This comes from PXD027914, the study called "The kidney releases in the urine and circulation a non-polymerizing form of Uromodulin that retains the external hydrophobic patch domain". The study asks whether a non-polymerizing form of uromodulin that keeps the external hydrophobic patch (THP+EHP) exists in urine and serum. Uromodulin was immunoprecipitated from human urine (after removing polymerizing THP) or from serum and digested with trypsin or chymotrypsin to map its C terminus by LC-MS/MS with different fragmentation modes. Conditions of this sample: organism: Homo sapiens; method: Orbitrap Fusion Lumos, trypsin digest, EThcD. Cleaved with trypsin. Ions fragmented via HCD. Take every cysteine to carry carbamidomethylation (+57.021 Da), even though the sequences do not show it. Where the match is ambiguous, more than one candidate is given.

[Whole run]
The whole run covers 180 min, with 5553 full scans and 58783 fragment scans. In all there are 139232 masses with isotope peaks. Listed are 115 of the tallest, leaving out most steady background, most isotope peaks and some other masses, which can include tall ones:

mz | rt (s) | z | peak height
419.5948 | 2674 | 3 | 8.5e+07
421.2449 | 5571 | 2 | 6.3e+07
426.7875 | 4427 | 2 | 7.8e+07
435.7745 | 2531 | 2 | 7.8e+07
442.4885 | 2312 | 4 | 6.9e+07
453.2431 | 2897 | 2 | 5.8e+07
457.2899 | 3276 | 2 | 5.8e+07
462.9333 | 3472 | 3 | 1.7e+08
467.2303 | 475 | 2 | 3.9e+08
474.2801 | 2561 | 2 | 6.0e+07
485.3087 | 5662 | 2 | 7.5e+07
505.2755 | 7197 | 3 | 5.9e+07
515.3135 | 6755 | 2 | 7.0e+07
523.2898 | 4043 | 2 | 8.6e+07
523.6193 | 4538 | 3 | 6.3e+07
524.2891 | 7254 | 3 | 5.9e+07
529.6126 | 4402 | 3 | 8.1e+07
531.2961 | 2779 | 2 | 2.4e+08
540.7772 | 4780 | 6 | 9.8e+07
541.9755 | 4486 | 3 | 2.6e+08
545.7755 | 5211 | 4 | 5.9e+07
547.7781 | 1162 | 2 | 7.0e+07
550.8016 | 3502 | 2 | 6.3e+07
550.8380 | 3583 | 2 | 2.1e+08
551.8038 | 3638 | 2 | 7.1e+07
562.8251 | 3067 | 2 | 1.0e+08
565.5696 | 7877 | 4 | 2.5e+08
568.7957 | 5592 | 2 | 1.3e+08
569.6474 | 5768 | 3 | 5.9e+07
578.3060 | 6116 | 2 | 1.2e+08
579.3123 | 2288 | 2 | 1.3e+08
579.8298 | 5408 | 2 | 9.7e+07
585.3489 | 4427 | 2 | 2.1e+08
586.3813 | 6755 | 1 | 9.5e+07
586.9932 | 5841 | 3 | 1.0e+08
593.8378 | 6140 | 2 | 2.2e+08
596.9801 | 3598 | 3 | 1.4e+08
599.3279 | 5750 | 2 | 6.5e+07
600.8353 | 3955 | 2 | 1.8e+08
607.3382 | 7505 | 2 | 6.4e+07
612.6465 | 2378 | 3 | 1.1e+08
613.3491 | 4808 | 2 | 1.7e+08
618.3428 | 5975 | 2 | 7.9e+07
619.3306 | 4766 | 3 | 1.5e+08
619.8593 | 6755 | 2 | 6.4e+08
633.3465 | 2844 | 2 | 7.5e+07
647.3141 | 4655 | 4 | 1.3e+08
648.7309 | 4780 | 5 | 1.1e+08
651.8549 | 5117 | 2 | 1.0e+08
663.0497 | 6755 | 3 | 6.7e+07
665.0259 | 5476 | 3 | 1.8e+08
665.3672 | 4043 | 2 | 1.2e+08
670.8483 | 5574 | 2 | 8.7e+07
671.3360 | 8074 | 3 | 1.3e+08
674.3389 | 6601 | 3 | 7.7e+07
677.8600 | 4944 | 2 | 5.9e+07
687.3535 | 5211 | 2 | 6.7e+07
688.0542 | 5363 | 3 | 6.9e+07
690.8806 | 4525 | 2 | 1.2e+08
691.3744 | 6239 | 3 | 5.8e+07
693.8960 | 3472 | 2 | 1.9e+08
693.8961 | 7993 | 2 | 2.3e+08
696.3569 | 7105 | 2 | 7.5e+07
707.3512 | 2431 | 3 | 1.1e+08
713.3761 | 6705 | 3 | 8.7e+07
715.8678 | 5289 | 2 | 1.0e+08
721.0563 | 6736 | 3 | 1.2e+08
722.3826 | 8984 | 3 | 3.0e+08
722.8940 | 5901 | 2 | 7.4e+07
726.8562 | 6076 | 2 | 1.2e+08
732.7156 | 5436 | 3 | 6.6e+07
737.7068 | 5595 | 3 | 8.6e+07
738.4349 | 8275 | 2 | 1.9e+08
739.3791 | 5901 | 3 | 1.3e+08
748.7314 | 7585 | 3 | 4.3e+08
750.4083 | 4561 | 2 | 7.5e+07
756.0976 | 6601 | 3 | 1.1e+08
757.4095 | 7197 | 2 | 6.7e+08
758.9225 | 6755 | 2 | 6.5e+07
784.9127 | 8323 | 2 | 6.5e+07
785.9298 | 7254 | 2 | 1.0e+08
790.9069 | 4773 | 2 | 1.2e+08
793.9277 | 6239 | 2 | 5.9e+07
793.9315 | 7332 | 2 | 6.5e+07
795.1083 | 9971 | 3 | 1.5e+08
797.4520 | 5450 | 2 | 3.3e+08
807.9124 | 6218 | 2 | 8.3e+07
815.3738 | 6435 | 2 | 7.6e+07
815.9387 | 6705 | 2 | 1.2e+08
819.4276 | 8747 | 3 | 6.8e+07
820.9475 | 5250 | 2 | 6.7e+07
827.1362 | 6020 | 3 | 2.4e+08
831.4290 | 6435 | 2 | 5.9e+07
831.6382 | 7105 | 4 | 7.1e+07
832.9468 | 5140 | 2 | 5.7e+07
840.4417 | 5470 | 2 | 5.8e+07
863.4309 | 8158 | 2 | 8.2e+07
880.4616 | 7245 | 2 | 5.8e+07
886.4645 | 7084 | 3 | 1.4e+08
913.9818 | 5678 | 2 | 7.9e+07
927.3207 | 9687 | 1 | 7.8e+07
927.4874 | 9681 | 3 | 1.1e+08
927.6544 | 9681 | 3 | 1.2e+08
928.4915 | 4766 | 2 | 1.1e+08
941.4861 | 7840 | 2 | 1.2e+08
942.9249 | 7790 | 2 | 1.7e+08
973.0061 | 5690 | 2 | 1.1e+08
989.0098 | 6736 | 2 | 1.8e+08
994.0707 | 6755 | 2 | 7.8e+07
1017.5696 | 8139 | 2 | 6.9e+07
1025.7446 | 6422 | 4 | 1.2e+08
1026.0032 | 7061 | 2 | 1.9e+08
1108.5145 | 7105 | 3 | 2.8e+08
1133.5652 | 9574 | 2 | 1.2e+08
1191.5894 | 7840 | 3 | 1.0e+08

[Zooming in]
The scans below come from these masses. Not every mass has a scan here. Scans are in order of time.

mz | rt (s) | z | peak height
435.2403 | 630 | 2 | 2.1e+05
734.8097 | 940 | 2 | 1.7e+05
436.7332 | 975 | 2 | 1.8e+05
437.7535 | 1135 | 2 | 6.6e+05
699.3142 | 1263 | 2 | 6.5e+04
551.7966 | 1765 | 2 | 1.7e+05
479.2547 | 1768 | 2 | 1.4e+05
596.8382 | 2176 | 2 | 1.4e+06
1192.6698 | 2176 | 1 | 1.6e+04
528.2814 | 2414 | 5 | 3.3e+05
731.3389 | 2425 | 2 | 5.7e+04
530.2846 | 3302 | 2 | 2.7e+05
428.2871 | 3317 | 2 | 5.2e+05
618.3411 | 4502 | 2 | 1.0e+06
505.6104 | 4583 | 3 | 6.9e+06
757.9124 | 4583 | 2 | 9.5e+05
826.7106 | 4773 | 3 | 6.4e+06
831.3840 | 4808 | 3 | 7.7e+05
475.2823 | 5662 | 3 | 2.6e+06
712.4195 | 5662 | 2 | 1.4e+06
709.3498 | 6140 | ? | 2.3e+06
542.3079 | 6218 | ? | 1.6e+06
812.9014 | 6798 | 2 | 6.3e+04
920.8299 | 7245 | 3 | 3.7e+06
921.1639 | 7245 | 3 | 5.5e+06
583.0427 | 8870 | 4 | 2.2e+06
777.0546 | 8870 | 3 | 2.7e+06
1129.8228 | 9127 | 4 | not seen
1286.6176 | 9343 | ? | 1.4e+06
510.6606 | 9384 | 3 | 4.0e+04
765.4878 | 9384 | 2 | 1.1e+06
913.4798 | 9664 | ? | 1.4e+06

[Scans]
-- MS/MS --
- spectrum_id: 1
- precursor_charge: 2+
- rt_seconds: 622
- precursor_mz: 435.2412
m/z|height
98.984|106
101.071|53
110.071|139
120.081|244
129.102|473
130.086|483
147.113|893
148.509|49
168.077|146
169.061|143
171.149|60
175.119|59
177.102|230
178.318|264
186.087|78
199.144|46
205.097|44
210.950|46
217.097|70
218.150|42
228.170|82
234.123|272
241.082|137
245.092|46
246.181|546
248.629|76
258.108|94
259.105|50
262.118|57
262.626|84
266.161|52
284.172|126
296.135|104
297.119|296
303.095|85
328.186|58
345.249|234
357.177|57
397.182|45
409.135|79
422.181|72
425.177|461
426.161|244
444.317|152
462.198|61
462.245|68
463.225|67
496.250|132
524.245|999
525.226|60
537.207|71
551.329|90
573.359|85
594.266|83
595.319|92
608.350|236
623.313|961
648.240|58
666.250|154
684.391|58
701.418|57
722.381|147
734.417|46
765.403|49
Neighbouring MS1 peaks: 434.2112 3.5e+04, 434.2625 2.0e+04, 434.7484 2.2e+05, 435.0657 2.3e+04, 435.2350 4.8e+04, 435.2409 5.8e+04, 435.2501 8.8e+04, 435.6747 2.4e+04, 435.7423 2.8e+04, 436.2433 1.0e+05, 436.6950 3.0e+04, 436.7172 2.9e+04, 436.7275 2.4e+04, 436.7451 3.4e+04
Interpreted peaks:
ion	m/z
y1	147.113
y2	246.181
y3	345.249
y4	444.317
y5	573.359
y6	701.418
b2	169.061
b3	297.119
b4	426.161
b5	525.226
y1-H2O	129.102
y1-NH3	130.086
y2-H2O	228.170
y6-NH3	684.391
b4-NH3	409.135
int EVV	328.186
int QEV	357.177
imm(Q)	101.071
Top candidate: [-17.0265]-QGQEVVVK, 0.99

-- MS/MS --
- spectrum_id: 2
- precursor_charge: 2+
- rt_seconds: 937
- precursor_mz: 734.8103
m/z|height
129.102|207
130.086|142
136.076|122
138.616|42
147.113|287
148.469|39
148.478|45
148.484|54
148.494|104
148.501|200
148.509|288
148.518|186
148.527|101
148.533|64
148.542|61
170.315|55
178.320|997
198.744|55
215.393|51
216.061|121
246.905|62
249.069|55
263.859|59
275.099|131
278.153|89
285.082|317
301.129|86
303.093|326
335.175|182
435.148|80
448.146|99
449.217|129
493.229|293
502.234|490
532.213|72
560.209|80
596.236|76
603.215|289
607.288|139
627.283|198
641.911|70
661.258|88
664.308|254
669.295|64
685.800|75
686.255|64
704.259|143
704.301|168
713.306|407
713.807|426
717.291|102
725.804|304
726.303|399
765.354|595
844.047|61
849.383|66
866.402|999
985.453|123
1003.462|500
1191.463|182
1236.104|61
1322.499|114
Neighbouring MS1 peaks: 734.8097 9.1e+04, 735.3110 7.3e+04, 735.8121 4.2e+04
Interpreted peaks:
ion	m/z
y1	147.113
y2	278.153
y3	335.175
y4	449.217
y6	607.288
y7	664.308
y8	765.354
y9	866.402
y10	1003.462
y10++	502.234
y12++	627.283
b2	216.061
b3	303.093
b5	603.215
b6	704.259
b12	1191.463
b12++	596.236
b13	1322.499
y1-H2O	129.102
y1-NH3	130.086
y9-NH3	849.383
y10-H2O	985.453
y10-H2O++	493.229
b3-H2O	285.082
b4-H2O	448.146
b6-H2O	686.255
a3	275.099
precursor-H2O++	725.804
int YH	301.129
imm(Y)	136.076
precursor-H2O++ M+1	726.303
Top candidate: [+43.0058]-GDSYHTTGGTNGMK, 0.85

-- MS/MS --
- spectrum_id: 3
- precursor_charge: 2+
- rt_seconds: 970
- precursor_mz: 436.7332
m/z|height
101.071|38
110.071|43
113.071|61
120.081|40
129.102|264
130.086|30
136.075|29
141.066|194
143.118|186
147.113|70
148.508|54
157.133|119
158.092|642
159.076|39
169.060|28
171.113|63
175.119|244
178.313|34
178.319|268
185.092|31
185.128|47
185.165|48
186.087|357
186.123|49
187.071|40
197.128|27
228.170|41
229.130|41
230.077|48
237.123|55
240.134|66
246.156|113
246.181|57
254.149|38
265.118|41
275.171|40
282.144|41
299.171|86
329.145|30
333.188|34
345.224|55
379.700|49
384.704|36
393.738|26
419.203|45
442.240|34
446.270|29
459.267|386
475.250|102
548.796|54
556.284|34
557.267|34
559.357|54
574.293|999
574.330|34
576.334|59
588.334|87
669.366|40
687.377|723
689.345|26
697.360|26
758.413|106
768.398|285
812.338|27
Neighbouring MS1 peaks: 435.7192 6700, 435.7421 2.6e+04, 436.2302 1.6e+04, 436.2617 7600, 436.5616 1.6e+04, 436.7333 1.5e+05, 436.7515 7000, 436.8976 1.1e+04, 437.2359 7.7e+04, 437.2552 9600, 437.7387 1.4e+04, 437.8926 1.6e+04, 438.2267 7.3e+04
Interpreted peaks:
ion	m/z
y1	175.119
y2	246.156
y3	345.224
y4	459.267
y5	574.293
y6	687.377
y7	758.413
b2	186.087
b3	299.171
y2-NH3	229.130
y4-NH3	442.240
y5-H2O	556.284
y5-NH3	557.267
y6-H2O	669.366
b2-NH3	169.060
b3-NH3	282.144
a2	158.092
int VA-CO	143.118
int AI-CO	157.133
int VA	171.113
int AI	185.128
int DN	230.077
int DNV	329.145
Top candidate: NAIDNVAR, 0.99

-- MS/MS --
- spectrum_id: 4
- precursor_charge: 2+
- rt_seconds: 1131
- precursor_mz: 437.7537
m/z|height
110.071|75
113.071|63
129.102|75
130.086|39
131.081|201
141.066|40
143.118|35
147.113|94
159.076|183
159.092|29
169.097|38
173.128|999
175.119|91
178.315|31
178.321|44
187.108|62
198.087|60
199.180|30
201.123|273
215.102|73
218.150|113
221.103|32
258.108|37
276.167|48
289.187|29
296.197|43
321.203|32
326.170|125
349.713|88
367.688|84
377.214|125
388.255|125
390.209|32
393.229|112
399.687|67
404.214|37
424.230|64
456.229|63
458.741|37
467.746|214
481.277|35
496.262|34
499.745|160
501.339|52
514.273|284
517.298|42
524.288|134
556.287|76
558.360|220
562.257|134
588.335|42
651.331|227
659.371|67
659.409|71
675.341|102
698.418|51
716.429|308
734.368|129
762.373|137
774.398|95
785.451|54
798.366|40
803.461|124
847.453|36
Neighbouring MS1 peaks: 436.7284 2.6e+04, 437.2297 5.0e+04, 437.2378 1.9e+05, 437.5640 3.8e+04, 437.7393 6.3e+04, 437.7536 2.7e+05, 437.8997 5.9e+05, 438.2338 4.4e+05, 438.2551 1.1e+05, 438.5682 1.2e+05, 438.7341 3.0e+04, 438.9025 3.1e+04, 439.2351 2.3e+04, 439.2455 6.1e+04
Interpreted peaks:
ion	m/z
y1	147.113
y2	218.150
y4	388.255
y5	501.339
y6	558.360
y7	659.409
y8	716.429
y9	803.461
b2	159.076
y1-H2O	129.102
y1-NH3	130.086
y2-NH3	201.123
y7-H2O++	321.203
y8-H2O	698.418
y8-H2O++	349.713
y9-H2O	785.451
y9-H2O++	393.229
b2-H2O	141.066
b3-H2O	198.087
a2	131.081
Top candidate: ASGTGLGLAK, 0.99
Likely also present: VDAALDAAK (2+), giving b2 215.102, y3 289.187, y4 404.214, y5 517.298, y6 588.335, y7 659.371, y8 774.398

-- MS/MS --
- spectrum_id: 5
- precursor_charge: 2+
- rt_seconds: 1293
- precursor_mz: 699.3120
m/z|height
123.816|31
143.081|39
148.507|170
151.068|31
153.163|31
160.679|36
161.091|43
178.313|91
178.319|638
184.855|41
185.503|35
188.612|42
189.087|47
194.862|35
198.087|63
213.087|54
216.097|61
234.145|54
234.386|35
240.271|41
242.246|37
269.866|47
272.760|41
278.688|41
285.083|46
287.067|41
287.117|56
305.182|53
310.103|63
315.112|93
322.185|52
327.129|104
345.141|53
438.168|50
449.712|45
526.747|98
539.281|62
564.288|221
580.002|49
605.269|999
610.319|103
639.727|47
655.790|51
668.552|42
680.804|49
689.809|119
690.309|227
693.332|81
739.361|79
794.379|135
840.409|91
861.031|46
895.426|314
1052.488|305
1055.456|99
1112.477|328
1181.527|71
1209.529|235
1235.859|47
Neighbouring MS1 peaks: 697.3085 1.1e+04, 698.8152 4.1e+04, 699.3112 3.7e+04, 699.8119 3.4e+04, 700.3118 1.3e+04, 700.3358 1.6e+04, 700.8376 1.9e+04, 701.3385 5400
Interpreted peaks:
ion	m/z
y2	322.185
y5	564.288
y6	693.332
y7	794.379
y8	895.426
y9	1055.456
y10	1112.477
y11	1209.529
y11++	605.269
y12++	655.790
b2	189.087
a2	161.091
precursor-H2O++	690.309
int PGC	315.112
Top candidate: STPGCTTEGQGFR, 0.99

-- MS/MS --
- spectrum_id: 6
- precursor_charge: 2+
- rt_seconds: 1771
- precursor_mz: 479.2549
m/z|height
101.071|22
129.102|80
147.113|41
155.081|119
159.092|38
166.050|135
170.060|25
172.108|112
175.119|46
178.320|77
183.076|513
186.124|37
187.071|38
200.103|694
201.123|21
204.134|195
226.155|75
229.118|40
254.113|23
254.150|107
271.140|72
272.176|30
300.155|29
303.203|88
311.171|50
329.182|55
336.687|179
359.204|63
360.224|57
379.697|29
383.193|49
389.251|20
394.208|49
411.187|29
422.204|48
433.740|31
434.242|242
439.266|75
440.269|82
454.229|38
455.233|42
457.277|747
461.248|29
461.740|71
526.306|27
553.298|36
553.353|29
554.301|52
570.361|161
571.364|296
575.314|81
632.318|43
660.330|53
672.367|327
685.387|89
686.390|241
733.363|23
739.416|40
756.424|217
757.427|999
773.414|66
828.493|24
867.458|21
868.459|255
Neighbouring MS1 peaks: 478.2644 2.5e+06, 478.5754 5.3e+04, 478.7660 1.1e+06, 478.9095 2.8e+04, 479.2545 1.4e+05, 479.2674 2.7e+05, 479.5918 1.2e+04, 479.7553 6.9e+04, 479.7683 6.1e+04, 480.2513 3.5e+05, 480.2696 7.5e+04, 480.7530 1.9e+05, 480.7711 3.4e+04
Interpreted peaks:
ion	m/z
y1	175.119
y3	389.251
y5	575.314
y6	672.367
y6++	336.687
b2	187.071
b4	383.193
y8-H2O	868.459
b5-H2O	422.204
Top candidate: ADVPGETLR, 0.90

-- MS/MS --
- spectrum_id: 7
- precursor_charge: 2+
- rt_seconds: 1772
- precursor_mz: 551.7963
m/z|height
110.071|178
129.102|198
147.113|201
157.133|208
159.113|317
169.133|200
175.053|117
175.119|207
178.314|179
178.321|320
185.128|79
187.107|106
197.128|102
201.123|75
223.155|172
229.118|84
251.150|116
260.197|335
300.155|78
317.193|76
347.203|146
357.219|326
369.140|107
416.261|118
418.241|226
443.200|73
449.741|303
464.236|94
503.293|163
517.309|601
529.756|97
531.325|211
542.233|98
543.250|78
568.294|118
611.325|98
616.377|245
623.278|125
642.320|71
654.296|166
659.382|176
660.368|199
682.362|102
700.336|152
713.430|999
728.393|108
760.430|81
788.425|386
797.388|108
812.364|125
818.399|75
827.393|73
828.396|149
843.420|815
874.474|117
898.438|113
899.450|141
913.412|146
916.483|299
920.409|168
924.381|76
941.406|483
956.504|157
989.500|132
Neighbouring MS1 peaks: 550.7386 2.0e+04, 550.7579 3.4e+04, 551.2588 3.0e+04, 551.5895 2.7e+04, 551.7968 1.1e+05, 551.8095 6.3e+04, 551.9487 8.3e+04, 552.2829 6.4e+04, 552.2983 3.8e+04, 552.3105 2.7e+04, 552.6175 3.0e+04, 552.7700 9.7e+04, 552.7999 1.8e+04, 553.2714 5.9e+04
Interpreted peaks:
ion	m/z
y1	175.119
y3	347.203
y4	418.241
y5	531.325
y6	660.368
y7	788.425
y8	916.483
b2	187.107
y8-NH3	899.450
y8-H2O++	449.741
a2	159.113
Top candidate: SVQQELAATR, 0.99

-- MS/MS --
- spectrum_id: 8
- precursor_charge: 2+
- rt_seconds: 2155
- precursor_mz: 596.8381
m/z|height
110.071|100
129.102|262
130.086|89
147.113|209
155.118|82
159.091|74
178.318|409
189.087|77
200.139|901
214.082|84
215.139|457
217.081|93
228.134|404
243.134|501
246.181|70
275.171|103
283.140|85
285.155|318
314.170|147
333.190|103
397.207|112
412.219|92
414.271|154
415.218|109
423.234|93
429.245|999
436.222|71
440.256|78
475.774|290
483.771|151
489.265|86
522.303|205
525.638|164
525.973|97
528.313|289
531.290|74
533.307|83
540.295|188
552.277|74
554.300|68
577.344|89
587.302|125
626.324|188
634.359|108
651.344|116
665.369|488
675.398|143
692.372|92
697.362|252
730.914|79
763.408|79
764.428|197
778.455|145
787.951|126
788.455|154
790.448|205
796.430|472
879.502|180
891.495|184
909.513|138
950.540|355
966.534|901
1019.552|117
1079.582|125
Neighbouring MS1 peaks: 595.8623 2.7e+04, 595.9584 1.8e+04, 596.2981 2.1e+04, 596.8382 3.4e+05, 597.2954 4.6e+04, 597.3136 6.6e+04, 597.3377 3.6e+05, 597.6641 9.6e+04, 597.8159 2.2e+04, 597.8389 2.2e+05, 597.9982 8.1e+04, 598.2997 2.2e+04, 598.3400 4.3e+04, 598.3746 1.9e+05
Interpreted peaks:
ion	m/z
y1	147.113
y4	429.245
y7	778.455
y8	879.502
y8++	440.256
y9	950.540
y9++	475.774
y10	1079.582
y10++	540.295
b2	243.134
b3	314.170
b4	415.218
b7	764.428
y1-H2O	129.102
y1-NH3	130.086
y2-H2O	200.139
y4-NH3	412.219
y10-H2O++	531.290
b4-H2O	397.207
a2	215.139
int PNA	283.140
int ATLH	423.234
imm(H)	110.071
Top candidate: IEATLHVPNAK, 0.99
Likely also present: NIGIVAHVDAGK (2+), giving b2 228.134, y3 275.171, b3 285.155, y5 489.265, y6 626.324, y7 697.362, y8 796.430, y9 909.513, y10 966.534

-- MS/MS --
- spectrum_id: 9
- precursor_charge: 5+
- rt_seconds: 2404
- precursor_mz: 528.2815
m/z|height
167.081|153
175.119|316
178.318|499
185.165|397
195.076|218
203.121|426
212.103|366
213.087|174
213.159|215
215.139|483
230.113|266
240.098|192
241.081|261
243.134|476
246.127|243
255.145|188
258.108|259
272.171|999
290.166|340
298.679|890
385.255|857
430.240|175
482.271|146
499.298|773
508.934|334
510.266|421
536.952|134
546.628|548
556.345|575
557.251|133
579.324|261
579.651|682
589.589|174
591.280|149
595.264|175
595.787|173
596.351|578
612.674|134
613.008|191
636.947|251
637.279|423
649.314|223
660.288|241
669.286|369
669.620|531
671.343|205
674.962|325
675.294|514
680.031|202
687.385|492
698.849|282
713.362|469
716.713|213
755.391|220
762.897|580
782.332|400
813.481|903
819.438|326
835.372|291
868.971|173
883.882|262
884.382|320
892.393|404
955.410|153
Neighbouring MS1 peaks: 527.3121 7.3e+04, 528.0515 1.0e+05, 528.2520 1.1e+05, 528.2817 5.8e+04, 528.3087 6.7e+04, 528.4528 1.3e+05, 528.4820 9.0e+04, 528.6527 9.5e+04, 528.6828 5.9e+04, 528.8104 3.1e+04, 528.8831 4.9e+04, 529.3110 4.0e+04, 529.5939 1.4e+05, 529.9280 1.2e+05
Interpreted peaks: nothing assigned
Top candidate: unassigned

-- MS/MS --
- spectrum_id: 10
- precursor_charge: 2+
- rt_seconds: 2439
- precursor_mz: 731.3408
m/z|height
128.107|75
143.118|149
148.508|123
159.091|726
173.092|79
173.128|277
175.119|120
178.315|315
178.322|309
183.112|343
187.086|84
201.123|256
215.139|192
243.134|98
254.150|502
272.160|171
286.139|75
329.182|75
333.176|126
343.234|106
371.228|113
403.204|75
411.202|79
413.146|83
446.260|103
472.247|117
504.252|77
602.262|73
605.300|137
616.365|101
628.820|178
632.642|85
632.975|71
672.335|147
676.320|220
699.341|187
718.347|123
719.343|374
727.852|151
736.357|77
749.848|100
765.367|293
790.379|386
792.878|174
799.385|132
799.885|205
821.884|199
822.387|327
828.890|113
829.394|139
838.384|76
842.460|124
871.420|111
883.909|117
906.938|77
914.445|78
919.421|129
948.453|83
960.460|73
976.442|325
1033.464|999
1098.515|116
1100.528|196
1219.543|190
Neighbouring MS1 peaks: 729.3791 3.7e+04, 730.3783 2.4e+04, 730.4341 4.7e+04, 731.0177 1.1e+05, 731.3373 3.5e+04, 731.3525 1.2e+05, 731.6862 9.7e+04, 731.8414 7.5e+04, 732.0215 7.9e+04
Interpreted peaks:
ion	m/z
y1	175.119
y3	403.204
y4	504.252
y5	605.300
y6	719.343
y7	790.379
y8	919.421
y9	976.442
y10	1033.464
y11	1219.543
b2	243.134
b3-H2O	411.202
a2	215.139
imm(W)	159.091
Top candidate: ELWGGEANTTNNR, 0.99

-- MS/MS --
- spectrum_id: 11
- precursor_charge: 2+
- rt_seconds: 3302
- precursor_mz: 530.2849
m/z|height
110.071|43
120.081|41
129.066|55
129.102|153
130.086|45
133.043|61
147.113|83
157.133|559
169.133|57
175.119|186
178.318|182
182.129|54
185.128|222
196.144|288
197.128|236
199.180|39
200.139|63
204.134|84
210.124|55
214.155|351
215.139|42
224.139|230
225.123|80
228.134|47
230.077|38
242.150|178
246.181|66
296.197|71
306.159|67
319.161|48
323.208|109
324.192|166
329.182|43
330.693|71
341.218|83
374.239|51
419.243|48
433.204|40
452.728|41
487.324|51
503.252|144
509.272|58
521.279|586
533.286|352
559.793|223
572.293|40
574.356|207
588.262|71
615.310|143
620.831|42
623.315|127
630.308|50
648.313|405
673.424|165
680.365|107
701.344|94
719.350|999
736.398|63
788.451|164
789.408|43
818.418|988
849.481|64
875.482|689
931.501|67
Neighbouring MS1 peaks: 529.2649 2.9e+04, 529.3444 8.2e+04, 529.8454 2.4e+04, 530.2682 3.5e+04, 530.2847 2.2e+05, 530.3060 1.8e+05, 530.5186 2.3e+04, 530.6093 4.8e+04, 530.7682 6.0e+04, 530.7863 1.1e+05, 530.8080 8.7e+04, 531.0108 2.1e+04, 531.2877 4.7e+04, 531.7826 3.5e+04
Interpreted peaks:
ion	m/z
y1	175.119
y2	306.159
y3	419.243
y4	533.286
y5	648.313
y6	719.350
y7	818.418
y8	931.501
b2	242.150
b3	341.218
y5-H2O	630.308
y6-H2O	701.344
b2-H2O	224.139
b2-NH3	225.123
b3-H2O	323.208
b3-NH3	324.192
b5-H2O	509.272
b6-H2O	623.315
b7-H2O	736.398
a2	214.155
precursor-H2O++	521.279
int NL-CO	200.139
int NL	228.134
int DN	230.077
Top candidate: QLVADNLMR, 0.99
Likely also present: ALSDVSLQVK (2+), giving y1 147.113, b2 185.128, y2 246.181, y3 374.239, y4 487.324, y5 574.356, y6 673.424, y7 788.451, y8 875.482

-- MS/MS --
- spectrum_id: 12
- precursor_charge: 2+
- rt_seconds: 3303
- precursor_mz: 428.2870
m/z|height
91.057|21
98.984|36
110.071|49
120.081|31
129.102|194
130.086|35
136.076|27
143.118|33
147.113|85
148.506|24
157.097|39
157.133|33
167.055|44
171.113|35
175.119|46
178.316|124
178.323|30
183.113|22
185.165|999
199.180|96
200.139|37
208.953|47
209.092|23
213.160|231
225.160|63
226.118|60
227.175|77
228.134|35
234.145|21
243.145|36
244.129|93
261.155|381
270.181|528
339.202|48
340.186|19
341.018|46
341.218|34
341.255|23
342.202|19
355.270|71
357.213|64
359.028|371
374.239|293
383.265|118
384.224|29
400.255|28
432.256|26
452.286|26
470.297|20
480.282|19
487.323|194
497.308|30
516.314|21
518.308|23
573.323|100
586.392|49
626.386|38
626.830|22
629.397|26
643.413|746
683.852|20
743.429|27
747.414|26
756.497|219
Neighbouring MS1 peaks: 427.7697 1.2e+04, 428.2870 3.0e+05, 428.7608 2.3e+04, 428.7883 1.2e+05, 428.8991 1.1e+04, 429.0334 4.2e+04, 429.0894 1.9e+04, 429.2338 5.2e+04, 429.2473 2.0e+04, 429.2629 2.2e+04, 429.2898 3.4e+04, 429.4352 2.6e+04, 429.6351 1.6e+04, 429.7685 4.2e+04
Interpreted peaks:
ion	m/z
y1	147.113
y2	261.155
y3	374.239
y4	487.323
y5	586.392
y6	643.413
y7	756.497
b2	213.160
b3	270.181
y1-H2O	129.102
y1-NH3	130.086
y2-H2O	243.145
y2-NH3	244.129
y3-NH3	357.213
y4-NH3	470.297
y6-NH3	626.386
a2	185.165
int LG-CO	143.118
int GV	157.097
int LG	171.113
int IL-CO	199.180
int LN-CO	200.139
int IL	227.175
int LN	228.134
int ILN	341.218
int LGVI	383.265
Top candidate: VLGVILNK, 0.99

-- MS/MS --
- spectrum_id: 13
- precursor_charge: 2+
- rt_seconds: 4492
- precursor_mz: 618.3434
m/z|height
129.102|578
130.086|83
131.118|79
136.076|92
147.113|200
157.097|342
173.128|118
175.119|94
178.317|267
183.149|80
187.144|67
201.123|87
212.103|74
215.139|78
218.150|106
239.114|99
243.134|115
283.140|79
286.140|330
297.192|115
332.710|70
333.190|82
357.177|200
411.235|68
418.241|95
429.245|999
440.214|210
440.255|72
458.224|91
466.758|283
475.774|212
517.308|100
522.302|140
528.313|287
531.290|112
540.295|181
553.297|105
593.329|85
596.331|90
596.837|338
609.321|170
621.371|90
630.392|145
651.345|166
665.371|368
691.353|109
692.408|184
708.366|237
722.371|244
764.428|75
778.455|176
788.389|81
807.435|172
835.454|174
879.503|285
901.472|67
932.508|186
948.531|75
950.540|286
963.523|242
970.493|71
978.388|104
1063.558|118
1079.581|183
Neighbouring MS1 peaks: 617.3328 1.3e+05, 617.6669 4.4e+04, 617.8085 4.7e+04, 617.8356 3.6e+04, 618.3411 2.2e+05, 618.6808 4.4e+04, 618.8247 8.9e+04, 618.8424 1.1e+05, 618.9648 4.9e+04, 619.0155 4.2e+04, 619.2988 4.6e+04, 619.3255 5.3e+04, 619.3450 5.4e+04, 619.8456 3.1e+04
Compared with scan 8, this peptide measures about 43.01 Da heavier. Recurring here: scan 8's y4, y7, y8, y8++, y9, y9++, y10 and y10++. Moved by the same mass: scan 8's b2 to 286.140, b3 to 357.177, b4 to 458.224, b7 to 807.435.
Interpreted peaks:
ion	m/z
y1	147.113
y2	218.150
y4	429.245
y5	528.313
y6	665.371
y6++	333.190
y7	778.455
y8	879.503
y8++	440.255
y9	950.540
y9++	475.774
y10	1079.581
y10++	540.295
b1	157.097
b2	286.140
b3	357.177
b4	458.224
b6	708.366
b7	807.435
y1-NH3	130.086
y2-NH3	201.123
y4-H2O	411.235
y10-H2O++	531.290
b4-H2O	440.214
b5-H2O	553.297
a1	129.102
int TL-CO	187.144
int PN	212.103
int TL	215.139
int PNA	283.140
Top candidate: [+43.0058]-IEATLHVPNAK, 0.90

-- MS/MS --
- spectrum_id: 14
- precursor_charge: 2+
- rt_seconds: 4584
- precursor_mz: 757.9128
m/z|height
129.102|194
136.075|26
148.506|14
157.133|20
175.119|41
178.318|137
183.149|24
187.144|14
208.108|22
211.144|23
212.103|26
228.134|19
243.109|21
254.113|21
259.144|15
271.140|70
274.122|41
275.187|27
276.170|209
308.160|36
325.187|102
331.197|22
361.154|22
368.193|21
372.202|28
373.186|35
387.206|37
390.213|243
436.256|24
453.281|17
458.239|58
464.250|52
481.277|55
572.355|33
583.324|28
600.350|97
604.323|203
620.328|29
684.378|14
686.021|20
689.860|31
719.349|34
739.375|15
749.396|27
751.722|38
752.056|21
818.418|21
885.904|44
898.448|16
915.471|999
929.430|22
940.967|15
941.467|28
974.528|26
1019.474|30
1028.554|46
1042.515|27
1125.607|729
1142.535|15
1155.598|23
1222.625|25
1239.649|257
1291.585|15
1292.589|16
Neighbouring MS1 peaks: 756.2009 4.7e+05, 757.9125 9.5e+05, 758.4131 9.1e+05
Interpreted peaks:
ion	m/z
y1	175.119
y5	604.323
y6	719.349
y7	818.418
y8	915.471
y8++	458.239
y9	1028.554
y10	1125.607
y11	1239.649
y11++	620.328
y12++	684.378
b2	276.170
b3	390.213
b5	600.350
y8-NH3	898.448
y11-NH3	1222.625
b2-NH3	259.144
b3-H2O	372.202
b3-NH3	373.186
b5-NH3	583.324
a5	572.355
precursor-NH3++	749.396
int PI-CO	183.149
int PI	211.144
int NP	212.103
int IC	274.122
int NPI	325.187
int KNPI	453.281
Top candidate: FKNPIPVDGICVR, 0.99

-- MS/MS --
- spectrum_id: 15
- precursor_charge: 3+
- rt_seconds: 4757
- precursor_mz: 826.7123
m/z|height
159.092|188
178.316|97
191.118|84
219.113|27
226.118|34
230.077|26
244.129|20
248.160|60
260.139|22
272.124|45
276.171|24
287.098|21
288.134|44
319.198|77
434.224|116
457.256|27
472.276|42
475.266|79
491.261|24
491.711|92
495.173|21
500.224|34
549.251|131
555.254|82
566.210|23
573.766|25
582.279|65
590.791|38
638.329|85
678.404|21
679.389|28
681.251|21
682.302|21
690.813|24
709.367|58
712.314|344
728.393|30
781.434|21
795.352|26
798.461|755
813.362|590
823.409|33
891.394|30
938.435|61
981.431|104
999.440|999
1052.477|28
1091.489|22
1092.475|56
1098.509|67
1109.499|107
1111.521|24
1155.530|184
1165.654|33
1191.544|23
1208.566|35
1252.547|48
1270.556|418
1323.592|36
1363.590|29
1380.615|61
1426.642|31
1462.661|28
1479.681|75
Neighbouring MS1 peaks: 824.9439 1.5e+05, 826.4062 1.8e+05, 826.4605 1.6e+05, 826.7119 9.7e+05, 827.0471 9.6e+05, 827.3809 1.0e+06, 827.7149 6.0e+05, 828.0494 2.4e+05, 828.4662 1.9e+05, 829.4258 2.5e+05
Interpreted peaks:
ion	m/z
y2	248.160
y3	319.198
y4	434.224
y5	549.251
y6	712.314
y7	813.362
y8	999.440
y8++	500.224
y9	1098.509
y10	1155.530
y11	1270.556
y13	1426.642
b2	219.113
b4	475.266
b5	638.329
b6	709.367
b7	823.409
b8	938.435
b9	1052.477
b10	1109.499
b10++	555.254
b11	1208.566
b12	1323.592
b13	1380.615
b13++	690.813
b14	1479.681
y7-H2O	795.352
y8-H2O	981.431
y8-NH3++	491.711
y11-H2O	1252.547
b4-H2O	457.256
b10-H2O	1091.489
b10-NH3	1092.475
b11-NH3	1191.544
b13-NH3	1363.590
b13-NH3++	682.302
b14-NH3	1462.661
a2	191.118
int ND	230.077
int WT-CO	260.139
int GVD	272.124
int FK	276.171
int DNG	287.098
int WT	288.134
int KQYA	491.261
int TYDD	495.173
imm(W)	159.092
Top candidate: AFKQYANDNGVDGVWTYDDATK, 0.99

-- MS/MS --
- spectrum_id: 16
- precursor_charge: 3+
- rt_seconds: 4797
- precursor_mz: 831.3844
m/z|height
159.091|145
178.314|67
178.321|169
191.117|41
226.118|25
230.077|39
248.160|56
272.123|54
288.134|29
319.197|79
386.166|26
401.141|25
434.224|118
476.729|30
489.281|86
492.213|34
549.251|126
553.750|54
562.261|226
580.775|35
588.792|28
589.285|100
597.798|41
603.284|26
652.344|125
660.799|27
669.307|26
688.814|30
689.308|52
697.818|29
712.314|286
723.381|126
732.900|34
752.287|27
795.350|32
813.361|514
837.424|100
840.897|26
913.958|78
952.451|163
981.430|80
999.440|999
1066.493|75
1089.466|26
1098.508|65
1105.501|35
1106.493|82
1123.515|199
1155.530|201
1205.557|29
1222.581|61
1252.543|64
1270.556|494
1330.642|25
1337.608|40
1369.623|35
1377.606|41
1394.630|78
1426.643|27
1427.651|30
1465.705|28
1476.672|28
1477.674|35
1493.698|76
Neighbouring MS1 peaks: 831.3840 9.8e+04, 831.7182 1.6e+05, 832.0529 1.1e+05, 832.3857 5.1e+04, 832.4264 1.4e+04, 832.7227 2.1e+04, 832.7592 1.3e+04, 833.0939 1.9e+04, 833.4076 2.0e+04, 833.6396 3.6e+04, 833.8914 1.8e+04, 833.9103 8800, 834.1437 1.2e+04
Relative to scan 15, the neutral mass is about 14.02 Da heavier. Shared peaks include that scan's y5, y6, y7, y8, y9, y10, y11 and y13. Shifted by that mass: scan 15's b4 to 489.281, b5 to 652.344, b6 to 723.381, b7 to 837.424, b8 to 952.451.
Interpreted peaks:
ion	m/z
y2	248.160
y3	319.197
y4	434.224
y5	549.251
y6	712.314
y7	813.361
y8	999.440
y9	1098.508
y10	1155.530
y11	1270.556
y12	1369.623
y13	1426.643
b4	489.281
b5	652.344
b6	723.381
b7	837.424
b8	952.451
b8++	476.729
b9	1066.493
b10	1123.515
b10++	562.261
b11	1222.581
b12	1337.608
b12++	669.307
b13	1394.630
b13++	697.818
b14	1493.698
y7-H2O	795.350
y8-H2O	981.430
y11-H2O	1252.543
b10-H2O	1105.501
b10-NH3	1106.493
b10-NH3++	553.750
b11-NH3	1205.557
b11-NH3++	603.284
b12-NH3++	660.799
b13-NH3	1377.606
b13-H2O++	688.814
b13-NH3++	689.308
b14-NH3	1476.672
a2	191.117
a14	1465.705
int ND	230.077
int GVD	272.123
int WT	288.134
int DNGV	386.166
int NDNG	401.141
imm(W)	159.091
y13 M+1	1427.651
b14-NH3 M+1	1477.674
Top candidate: AFK[+14.0157]QYANDNGVDGVWTYDDATK, 0.85

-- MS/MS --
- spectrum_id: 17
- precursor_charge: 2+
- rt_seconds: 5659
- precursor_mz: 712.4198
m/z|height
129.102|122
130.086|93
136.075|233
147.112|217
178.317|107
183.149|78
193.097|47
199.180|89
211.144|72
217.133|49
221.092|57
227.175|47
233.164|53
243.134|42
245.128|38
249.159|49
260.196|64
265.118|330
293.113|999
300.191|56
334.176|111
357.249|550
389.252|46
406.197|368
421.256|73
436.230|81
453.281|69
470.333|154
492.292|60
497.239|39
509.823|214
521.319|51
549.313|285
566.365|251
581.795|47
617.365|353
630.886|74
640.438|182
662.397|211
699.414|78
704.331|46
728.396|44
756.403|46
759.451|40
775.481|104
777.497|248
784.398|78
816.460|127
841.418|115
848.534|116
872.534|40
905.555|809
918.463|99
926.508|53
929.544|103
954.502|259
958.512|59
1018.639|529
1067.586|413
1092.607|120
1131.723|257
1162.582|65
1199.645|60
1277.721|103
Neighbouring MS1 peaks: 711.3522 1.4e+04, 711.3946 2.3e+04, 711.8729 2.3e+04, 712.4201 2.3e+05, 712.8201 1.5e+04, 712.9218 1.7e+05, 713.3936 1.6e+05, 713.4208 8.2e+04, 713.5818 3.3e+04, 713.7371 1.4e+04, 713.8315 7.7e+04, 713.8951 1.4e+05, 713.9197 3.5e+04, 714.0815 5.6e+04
Interpreted peaks:
ion	m/z
y1	147.112
y2	260.196
y3	357.249
y4	470.333
y6	640.438
y7	777.497
y7++	389.252
y8	848.534
y9	905.555
y9++	453.281
y10	1018.639
y10++	509.823
y11	1131.723
y11++	566.365
y12++	630.886
b2	293.113
b3	406.197
b7	784.398
b8	841.418
b9	954.502
b10	1067.586
b12	1277.721
y1-H2O	129.102
y1-NH3	130.086
a2	265.118
a7	756.403
a9	926.508
int LP-CO	183.149
int IL-CO	199.180
int LP	211.144
int IL	227.175
int EI	243.134
int HGIL	421.256
imm(Y)	136.075
Top candidate: YEILGAHGILPLK, 0.99
Likely also present: GYIYIAQPPLYK (2+), giving b2 221.092, b3 334.176, b4 497.239, y5 617.365, y7 816.460, y8 929.544, y9 1092.607

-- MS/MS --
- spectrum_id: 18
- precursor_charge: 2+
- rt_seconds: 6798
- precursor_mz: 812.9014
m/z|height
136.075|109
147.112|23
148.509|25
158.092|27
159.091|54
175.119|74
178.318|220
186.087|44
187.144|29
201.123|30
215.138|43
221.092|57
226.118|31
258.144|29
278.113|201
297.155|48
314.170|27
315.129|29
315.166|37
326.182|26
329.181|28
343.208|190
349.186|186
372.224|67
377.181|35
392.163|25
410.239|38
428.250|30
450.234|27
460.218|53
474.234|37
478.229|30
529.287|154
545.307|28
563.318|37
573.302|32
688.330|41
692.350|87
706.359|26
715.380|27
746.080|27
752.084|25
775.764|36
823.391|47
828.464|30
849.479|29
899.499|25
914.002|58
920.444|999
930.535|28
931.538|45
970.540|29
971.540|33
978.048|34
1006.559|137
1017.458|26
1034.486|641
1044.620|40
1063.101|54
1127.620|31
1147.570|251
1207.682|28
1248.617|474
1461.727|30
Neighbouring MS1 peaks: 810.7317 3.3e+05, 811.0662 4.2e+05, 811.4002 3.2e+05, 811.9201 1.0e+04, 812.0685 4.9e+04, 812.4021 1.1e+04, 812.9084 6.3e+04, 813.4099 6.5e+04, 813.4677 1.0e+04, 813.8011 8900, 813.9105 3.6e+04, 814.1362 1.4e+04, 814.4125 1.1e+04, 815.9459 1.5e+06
Interpreted peaks:
ion	m/z
y1	175.119
y3	343.208
y4	529.287
y5	692.350
y6	823.391
y7	920.444
y8	1034.486
y9	1147.570
y10	1248.617
y13	1461.727
b2	221.092
b3	278.113
b4	377.181
b5	478.229
y1-NH3	158.092
y3-NH3	326.182
y8-NH3	1017.458
b5-H2O	460.218
b6-H2O	573.302
b7-NH3	688.330
a4	349.186
a5	450.234
int TL-CO	187.144
int VT	201.123
int TL	215.138
int GVT	258.144
int GGVT	315.166
int TLN	329.181
int PMY	392.163
int VTLN	428.250
imm(Y)	136.075
imm(W)	159.091
Top candidate: YGGVTLNPMYWPAR, 0.99

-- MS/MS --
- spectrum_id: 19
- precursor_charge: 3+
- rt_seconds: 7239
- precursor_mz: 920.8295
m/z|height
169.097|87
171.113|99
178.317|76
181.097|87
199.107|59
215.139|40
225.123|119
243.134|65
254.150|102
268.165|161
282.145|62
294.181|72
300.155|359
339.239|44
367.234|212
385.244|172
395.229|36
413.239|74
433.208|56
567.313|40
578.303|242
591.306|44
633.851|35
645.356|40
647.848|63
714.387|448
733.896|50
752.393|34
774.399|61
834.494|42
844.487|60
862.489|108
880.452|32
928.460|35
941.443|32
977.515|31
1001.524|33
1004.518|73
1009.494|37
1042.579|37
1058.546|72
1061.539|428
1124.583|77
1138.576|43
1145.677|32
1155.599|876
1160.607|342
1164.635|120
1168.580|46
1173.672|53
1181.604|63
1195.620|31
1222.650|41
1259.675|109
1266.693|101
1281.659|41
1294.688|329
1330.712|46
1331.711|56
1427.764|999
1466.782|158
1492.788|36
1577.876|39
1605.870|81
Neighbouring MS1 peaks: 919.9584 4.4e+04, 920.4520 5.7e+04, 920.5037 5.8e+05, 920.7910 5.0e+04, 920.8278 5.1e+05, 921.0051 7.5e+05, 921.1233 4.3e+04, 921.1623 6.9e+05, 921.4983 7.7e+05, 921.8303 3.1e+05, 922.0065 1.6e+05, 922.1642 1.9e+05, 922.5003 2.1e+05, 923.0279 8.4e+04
Interpreted peaks:
ion	m/z
y5	645.356
y6	774.399
y8	1001.524
y9	1058.546
y10	1155.599
y10++	578.303
y13	1466.782
y13++	733.896
y21++	1164.635
b2	171.113
b4	433.208
b8	928.460
b10	1124.583
b11	1181.604
b11++	591.306
b12	1294.688
b12++	647.848
b14	1492.788
b15	1605.870
y10-NH3	1138.576
a12	1266.693
a15	1577.876
int PVG	254.150
int GIP	268.165
int PVGI	367.234
Top candidate: VAFDPNQRPVGIPTIPGNLEQLQEK, 0.50; or VAFDPNQRPVGIPTLPGNLEQLQEK, 0.50
These differ only by I and L, which have the same mass.
Likely also present: ELGIPAVVGCGNATQLLK (2+), giving b2 243.134, b3 300.155, b4 413.239, y8 844.487, y9 1004.518, y10 1061.539, y11 1160.607, y12 1259.675, y13 1330.712, y14 1427.764

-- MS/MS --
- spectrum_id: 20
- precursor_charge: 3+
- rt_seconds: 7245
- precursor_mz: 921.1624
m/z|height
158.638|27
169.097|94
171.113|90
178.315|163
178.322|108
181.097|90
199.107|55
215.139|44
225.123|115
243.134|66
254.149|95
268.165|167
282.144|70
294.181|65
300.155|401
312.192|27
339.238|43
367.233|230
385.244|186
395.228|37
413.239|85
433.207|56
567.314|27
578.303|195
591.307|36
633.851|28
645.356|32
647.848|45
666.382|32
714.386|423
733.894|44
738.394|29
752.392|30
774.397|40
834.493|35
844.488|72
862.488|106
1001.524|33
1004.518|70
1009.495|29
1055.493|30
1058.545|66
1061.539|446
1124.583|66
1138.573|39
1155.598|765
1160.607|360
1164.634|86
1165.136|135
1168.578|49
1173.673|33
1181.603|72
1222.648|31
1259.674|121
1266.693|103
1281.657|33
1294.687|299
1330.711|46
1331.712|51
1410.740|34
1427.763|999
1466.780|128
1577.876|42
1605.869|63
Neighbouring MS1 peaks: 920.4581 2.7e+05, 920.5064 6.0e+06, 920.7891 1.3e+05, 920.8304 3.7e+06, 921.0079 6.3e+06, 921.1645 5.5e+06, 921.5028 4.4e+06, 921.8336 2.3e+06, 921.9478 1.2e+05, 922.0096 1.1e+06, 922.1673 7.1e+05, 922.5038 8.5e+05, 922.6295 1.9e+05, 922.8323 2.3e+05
Interpreted peaks:
ion	m/z
y5	645.356
y6	774.397
y8	1001.524
y9	1058.545
y10	1155.598
y10++	578.303
y13	1466.780
y13++	733.894
y21++	1164.634
b2	171.113
b4	433.207
b10	1124.583
b11	1181.603
b11++	591.307
b12	1294.687
b12++	647.848
b15	1605.869
y10-NH3	1138.573
a12	1266.693
a15	1577.876
int PVG	254.149
int GIP	268.165
int IPT-H2O	294.181
int IPT	312.192
int PVGI	367.233
y21++ M+1	1165.136
Top candidate: VAFDPNQRPVGIPTIPGNLEQLQEK with an M+1 precursor, 0.45; or VAFDPNQRPVGIPTLPGNLEQLQEK with an M+1 precursor, 0.45
These differ only by I and L, which have the same mass.

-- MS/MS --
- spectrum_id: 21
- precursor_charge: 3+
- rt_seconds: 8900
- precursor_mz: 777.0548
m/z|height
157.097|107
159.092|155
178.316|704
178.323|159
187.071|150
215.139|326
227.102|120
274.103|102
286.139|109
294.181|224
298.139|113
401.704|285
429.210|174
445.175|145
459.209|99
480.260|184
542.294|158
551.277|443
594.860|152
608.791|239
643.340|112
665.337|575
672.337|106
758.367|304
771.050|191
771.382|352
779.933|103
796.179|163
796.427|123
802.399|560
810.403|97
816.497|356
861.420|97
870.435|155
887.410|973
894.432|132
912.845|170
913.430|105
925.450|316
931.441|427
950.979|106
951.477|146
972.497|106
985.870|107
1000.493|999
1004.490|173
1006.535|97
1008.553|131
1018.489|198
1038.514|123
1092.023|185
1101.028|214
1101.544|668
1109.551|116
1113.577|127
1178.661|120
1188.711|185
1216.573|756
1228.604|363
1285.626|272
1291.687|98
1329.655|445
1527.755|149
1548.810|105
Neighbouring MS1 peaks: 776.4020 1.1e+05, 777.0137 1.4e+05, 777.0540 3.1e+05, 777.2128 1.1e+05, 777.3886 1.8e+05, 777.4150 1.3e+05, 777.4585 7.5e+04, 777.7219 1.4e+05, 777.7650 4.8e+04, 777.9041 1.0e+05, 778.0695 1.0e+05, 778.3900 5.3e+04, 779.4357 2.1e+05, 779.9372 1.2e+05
Interpreted peaks:
ion	m/z
y2	294.181
y3	480.260
y5	665.337
y6	802.399
y6++	401.704
y7	931.441
y9	1101.544
y9++	551.277
y10	1216.573
y10++	608.791
y11	1329.655
y15++	894.432
y16++	950.979
y19++	1101.028
b4	429.210
b5	542.294
b6	643.340
b7	758.367
b8	887.410
b9	1000.493
b10	1113.577
b11	1228.604
b12	1285.626
b14	1527.755
b16++	861.420
b17++	925.450
b18++	1018.489
b19++	1092.023
y7-H2O	913.430
a9	972.497
precursor-H2O+++	771.050
precursor-NH3+++	771.382
int IT	215.139
int LDG	286.139
int ITDE	459.209
imm(W)	159.092
y16++ M+1	951.477
Top candidate: KGQDITDEILDGLEHGQWFK, 0.99

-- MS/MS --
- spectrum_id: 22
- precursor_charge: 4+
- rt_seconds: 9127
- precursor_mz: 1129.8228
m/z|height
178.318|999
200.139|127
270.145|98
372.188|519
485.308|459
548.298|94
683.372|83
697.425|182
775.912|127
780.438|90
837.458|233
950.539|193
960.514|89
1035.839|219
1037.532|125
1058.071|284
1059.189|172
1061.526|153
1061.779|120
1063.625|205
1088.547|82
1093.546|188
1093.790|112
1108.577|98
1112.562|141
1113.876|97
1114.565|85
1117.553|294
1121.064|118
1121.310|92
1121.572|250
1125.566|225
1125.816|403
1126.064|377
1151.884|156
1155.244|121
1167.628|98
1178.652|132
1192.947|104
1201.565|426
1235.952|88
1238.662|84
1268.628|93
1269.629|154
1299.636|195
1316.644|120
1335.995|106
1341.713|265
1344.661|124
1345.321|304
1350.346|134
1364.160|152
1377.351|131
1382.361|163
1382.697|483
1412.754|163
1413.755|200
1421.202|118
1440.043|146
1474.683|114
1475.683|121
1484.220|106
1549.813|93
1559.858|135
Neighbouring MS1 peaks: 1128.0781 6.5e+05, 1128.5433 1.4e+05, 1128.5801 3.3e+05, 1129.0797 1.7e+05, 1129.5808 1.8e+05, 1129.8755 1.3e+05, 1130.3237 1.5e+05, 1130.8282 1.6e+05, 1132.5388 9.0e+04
Interpreted peaks: nothing assigned
Top candidate: none found

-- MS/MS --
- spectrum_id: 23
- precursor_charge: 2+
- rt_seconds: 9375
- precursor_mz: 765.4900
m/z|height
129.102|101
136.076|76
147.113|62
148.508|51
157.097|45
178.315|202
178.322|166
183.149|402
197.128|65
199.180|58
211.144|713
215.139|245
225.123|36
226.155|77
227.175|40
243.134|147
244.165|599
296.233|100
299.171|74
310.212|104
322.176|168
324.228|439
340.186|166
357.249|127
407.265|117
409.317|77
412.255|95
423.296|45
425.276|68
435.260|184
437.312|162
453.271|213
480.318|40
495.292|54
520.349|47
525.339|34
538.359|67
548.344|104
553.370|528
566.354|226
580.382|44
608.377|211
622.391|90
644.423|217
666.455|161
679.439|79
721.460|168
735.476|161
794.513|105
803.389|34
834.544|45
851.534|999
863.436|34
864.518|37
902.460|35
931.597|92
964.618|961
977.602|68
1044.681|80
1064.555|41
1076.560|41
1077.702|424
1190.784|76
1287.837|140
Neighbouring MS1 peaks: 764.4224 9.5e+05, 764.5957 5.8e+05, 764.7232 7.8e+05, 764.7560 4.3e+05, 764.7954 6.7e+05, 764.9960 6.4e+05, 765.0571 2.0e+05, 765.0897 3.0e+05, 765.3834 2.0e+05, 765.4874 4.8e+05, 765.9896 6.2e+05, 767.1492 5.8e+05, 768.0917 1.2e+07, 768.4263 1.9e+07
Interpreted peaks:
ion	m/z
y1	147.113
y2	244.165
y3	357.249
y5	553.370
y6	666.455
y7	794.513
y8	851.534
y9	964.618
y10	1077.702
y11	1190.784
y12	1287.837
y12++	644.423
b2	243.134
b3	340.186
b4	453.271
b5	566.354
b6	679.439
b8	864.518
b9	977.602
y1-H2O	129.102
y2-H2O	226.155
b2-H2O	225.123
b3-H2O	322.176
b4-H2O	435.260
b5-H2O	548.344
a2	215.139
a4	425.276
a5	538.359
int LP-CO	183.149
int PV	197.128
int LI-CO	199.180
int LP	211.144
int LI	227.175
int LGQ	299.171
int LPV	310.212
int LPL	324.228
int PVLP	407.265
int ILGQ	412.255
int LPVL	423.296
int LPLI	437.312
int PLILGQ	622.391
Top candidate: ELPLILGQLPVLPK, 0.99

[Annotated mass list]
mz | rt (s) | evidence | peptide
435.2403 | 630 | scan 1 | [-17.0265]-QGQEVVVK
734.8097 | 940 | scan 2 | [+43.0058]-GDSYHTTGGTNGMK
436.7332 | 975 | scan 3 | NAIDNVAR
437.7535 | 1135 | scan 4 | ASGTGLGLAK
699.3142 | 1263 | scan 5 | STPGCTTEGQGFR
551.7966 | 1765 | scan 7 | SVQQELAATR
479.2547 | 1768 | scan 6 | ADVPGETLR
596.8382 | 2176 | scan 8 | IEATLHVPNAK
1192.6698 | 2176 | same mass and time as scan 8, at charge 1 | IEATLHVPNAK
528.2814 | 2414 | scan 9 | unassigned
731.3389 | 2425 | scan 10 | ELWGGEANTTNNR
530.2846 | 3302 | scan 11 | QLVADNLMR
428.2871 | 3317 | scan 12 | VLGVILNK
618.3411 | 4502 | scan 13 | [+43.0058]-IEATLHVPNAK
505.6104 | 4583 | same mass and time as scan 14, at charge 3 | FKNPIPVDGICVR
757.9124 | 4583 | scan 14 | FKNPIPVDGICVR
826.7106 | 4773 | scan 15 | AFKQYANDNGVDGVWTYDDATK
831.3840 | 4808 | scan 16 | AFK[+14.0157]QYANDNGVDGVWTYDDATK
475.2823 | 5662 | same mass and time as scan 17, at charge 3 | YEILGAHGILPLK
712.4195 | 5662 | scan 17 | YEILGAHGILPLK
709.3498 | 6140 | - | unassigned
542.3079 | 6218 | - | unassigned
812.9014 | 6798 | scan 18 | YGGVTLNPMYWPAR
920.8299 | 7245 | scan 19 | VAFDPNQRPVGIPTIPGNLEQLQEK (I or L uncertain)
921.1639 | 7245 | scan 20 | VAFDPNQRPVGIPTIPGNLEQLQEK with an M+1 precursor (I or L uncertain)
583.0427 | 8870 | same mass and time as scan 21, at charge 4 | KGQDITDEILDGLEHGQWFK
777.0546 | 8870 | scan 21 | KGQDITDEILDGLEHGQWFK
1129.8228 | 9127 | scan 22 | unassigned
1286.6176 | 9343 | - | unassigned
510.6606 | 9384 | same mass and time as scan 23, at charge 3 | ELPLILGQLPVLPK
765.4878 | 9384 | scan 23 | ELPLILGQLPVLPK
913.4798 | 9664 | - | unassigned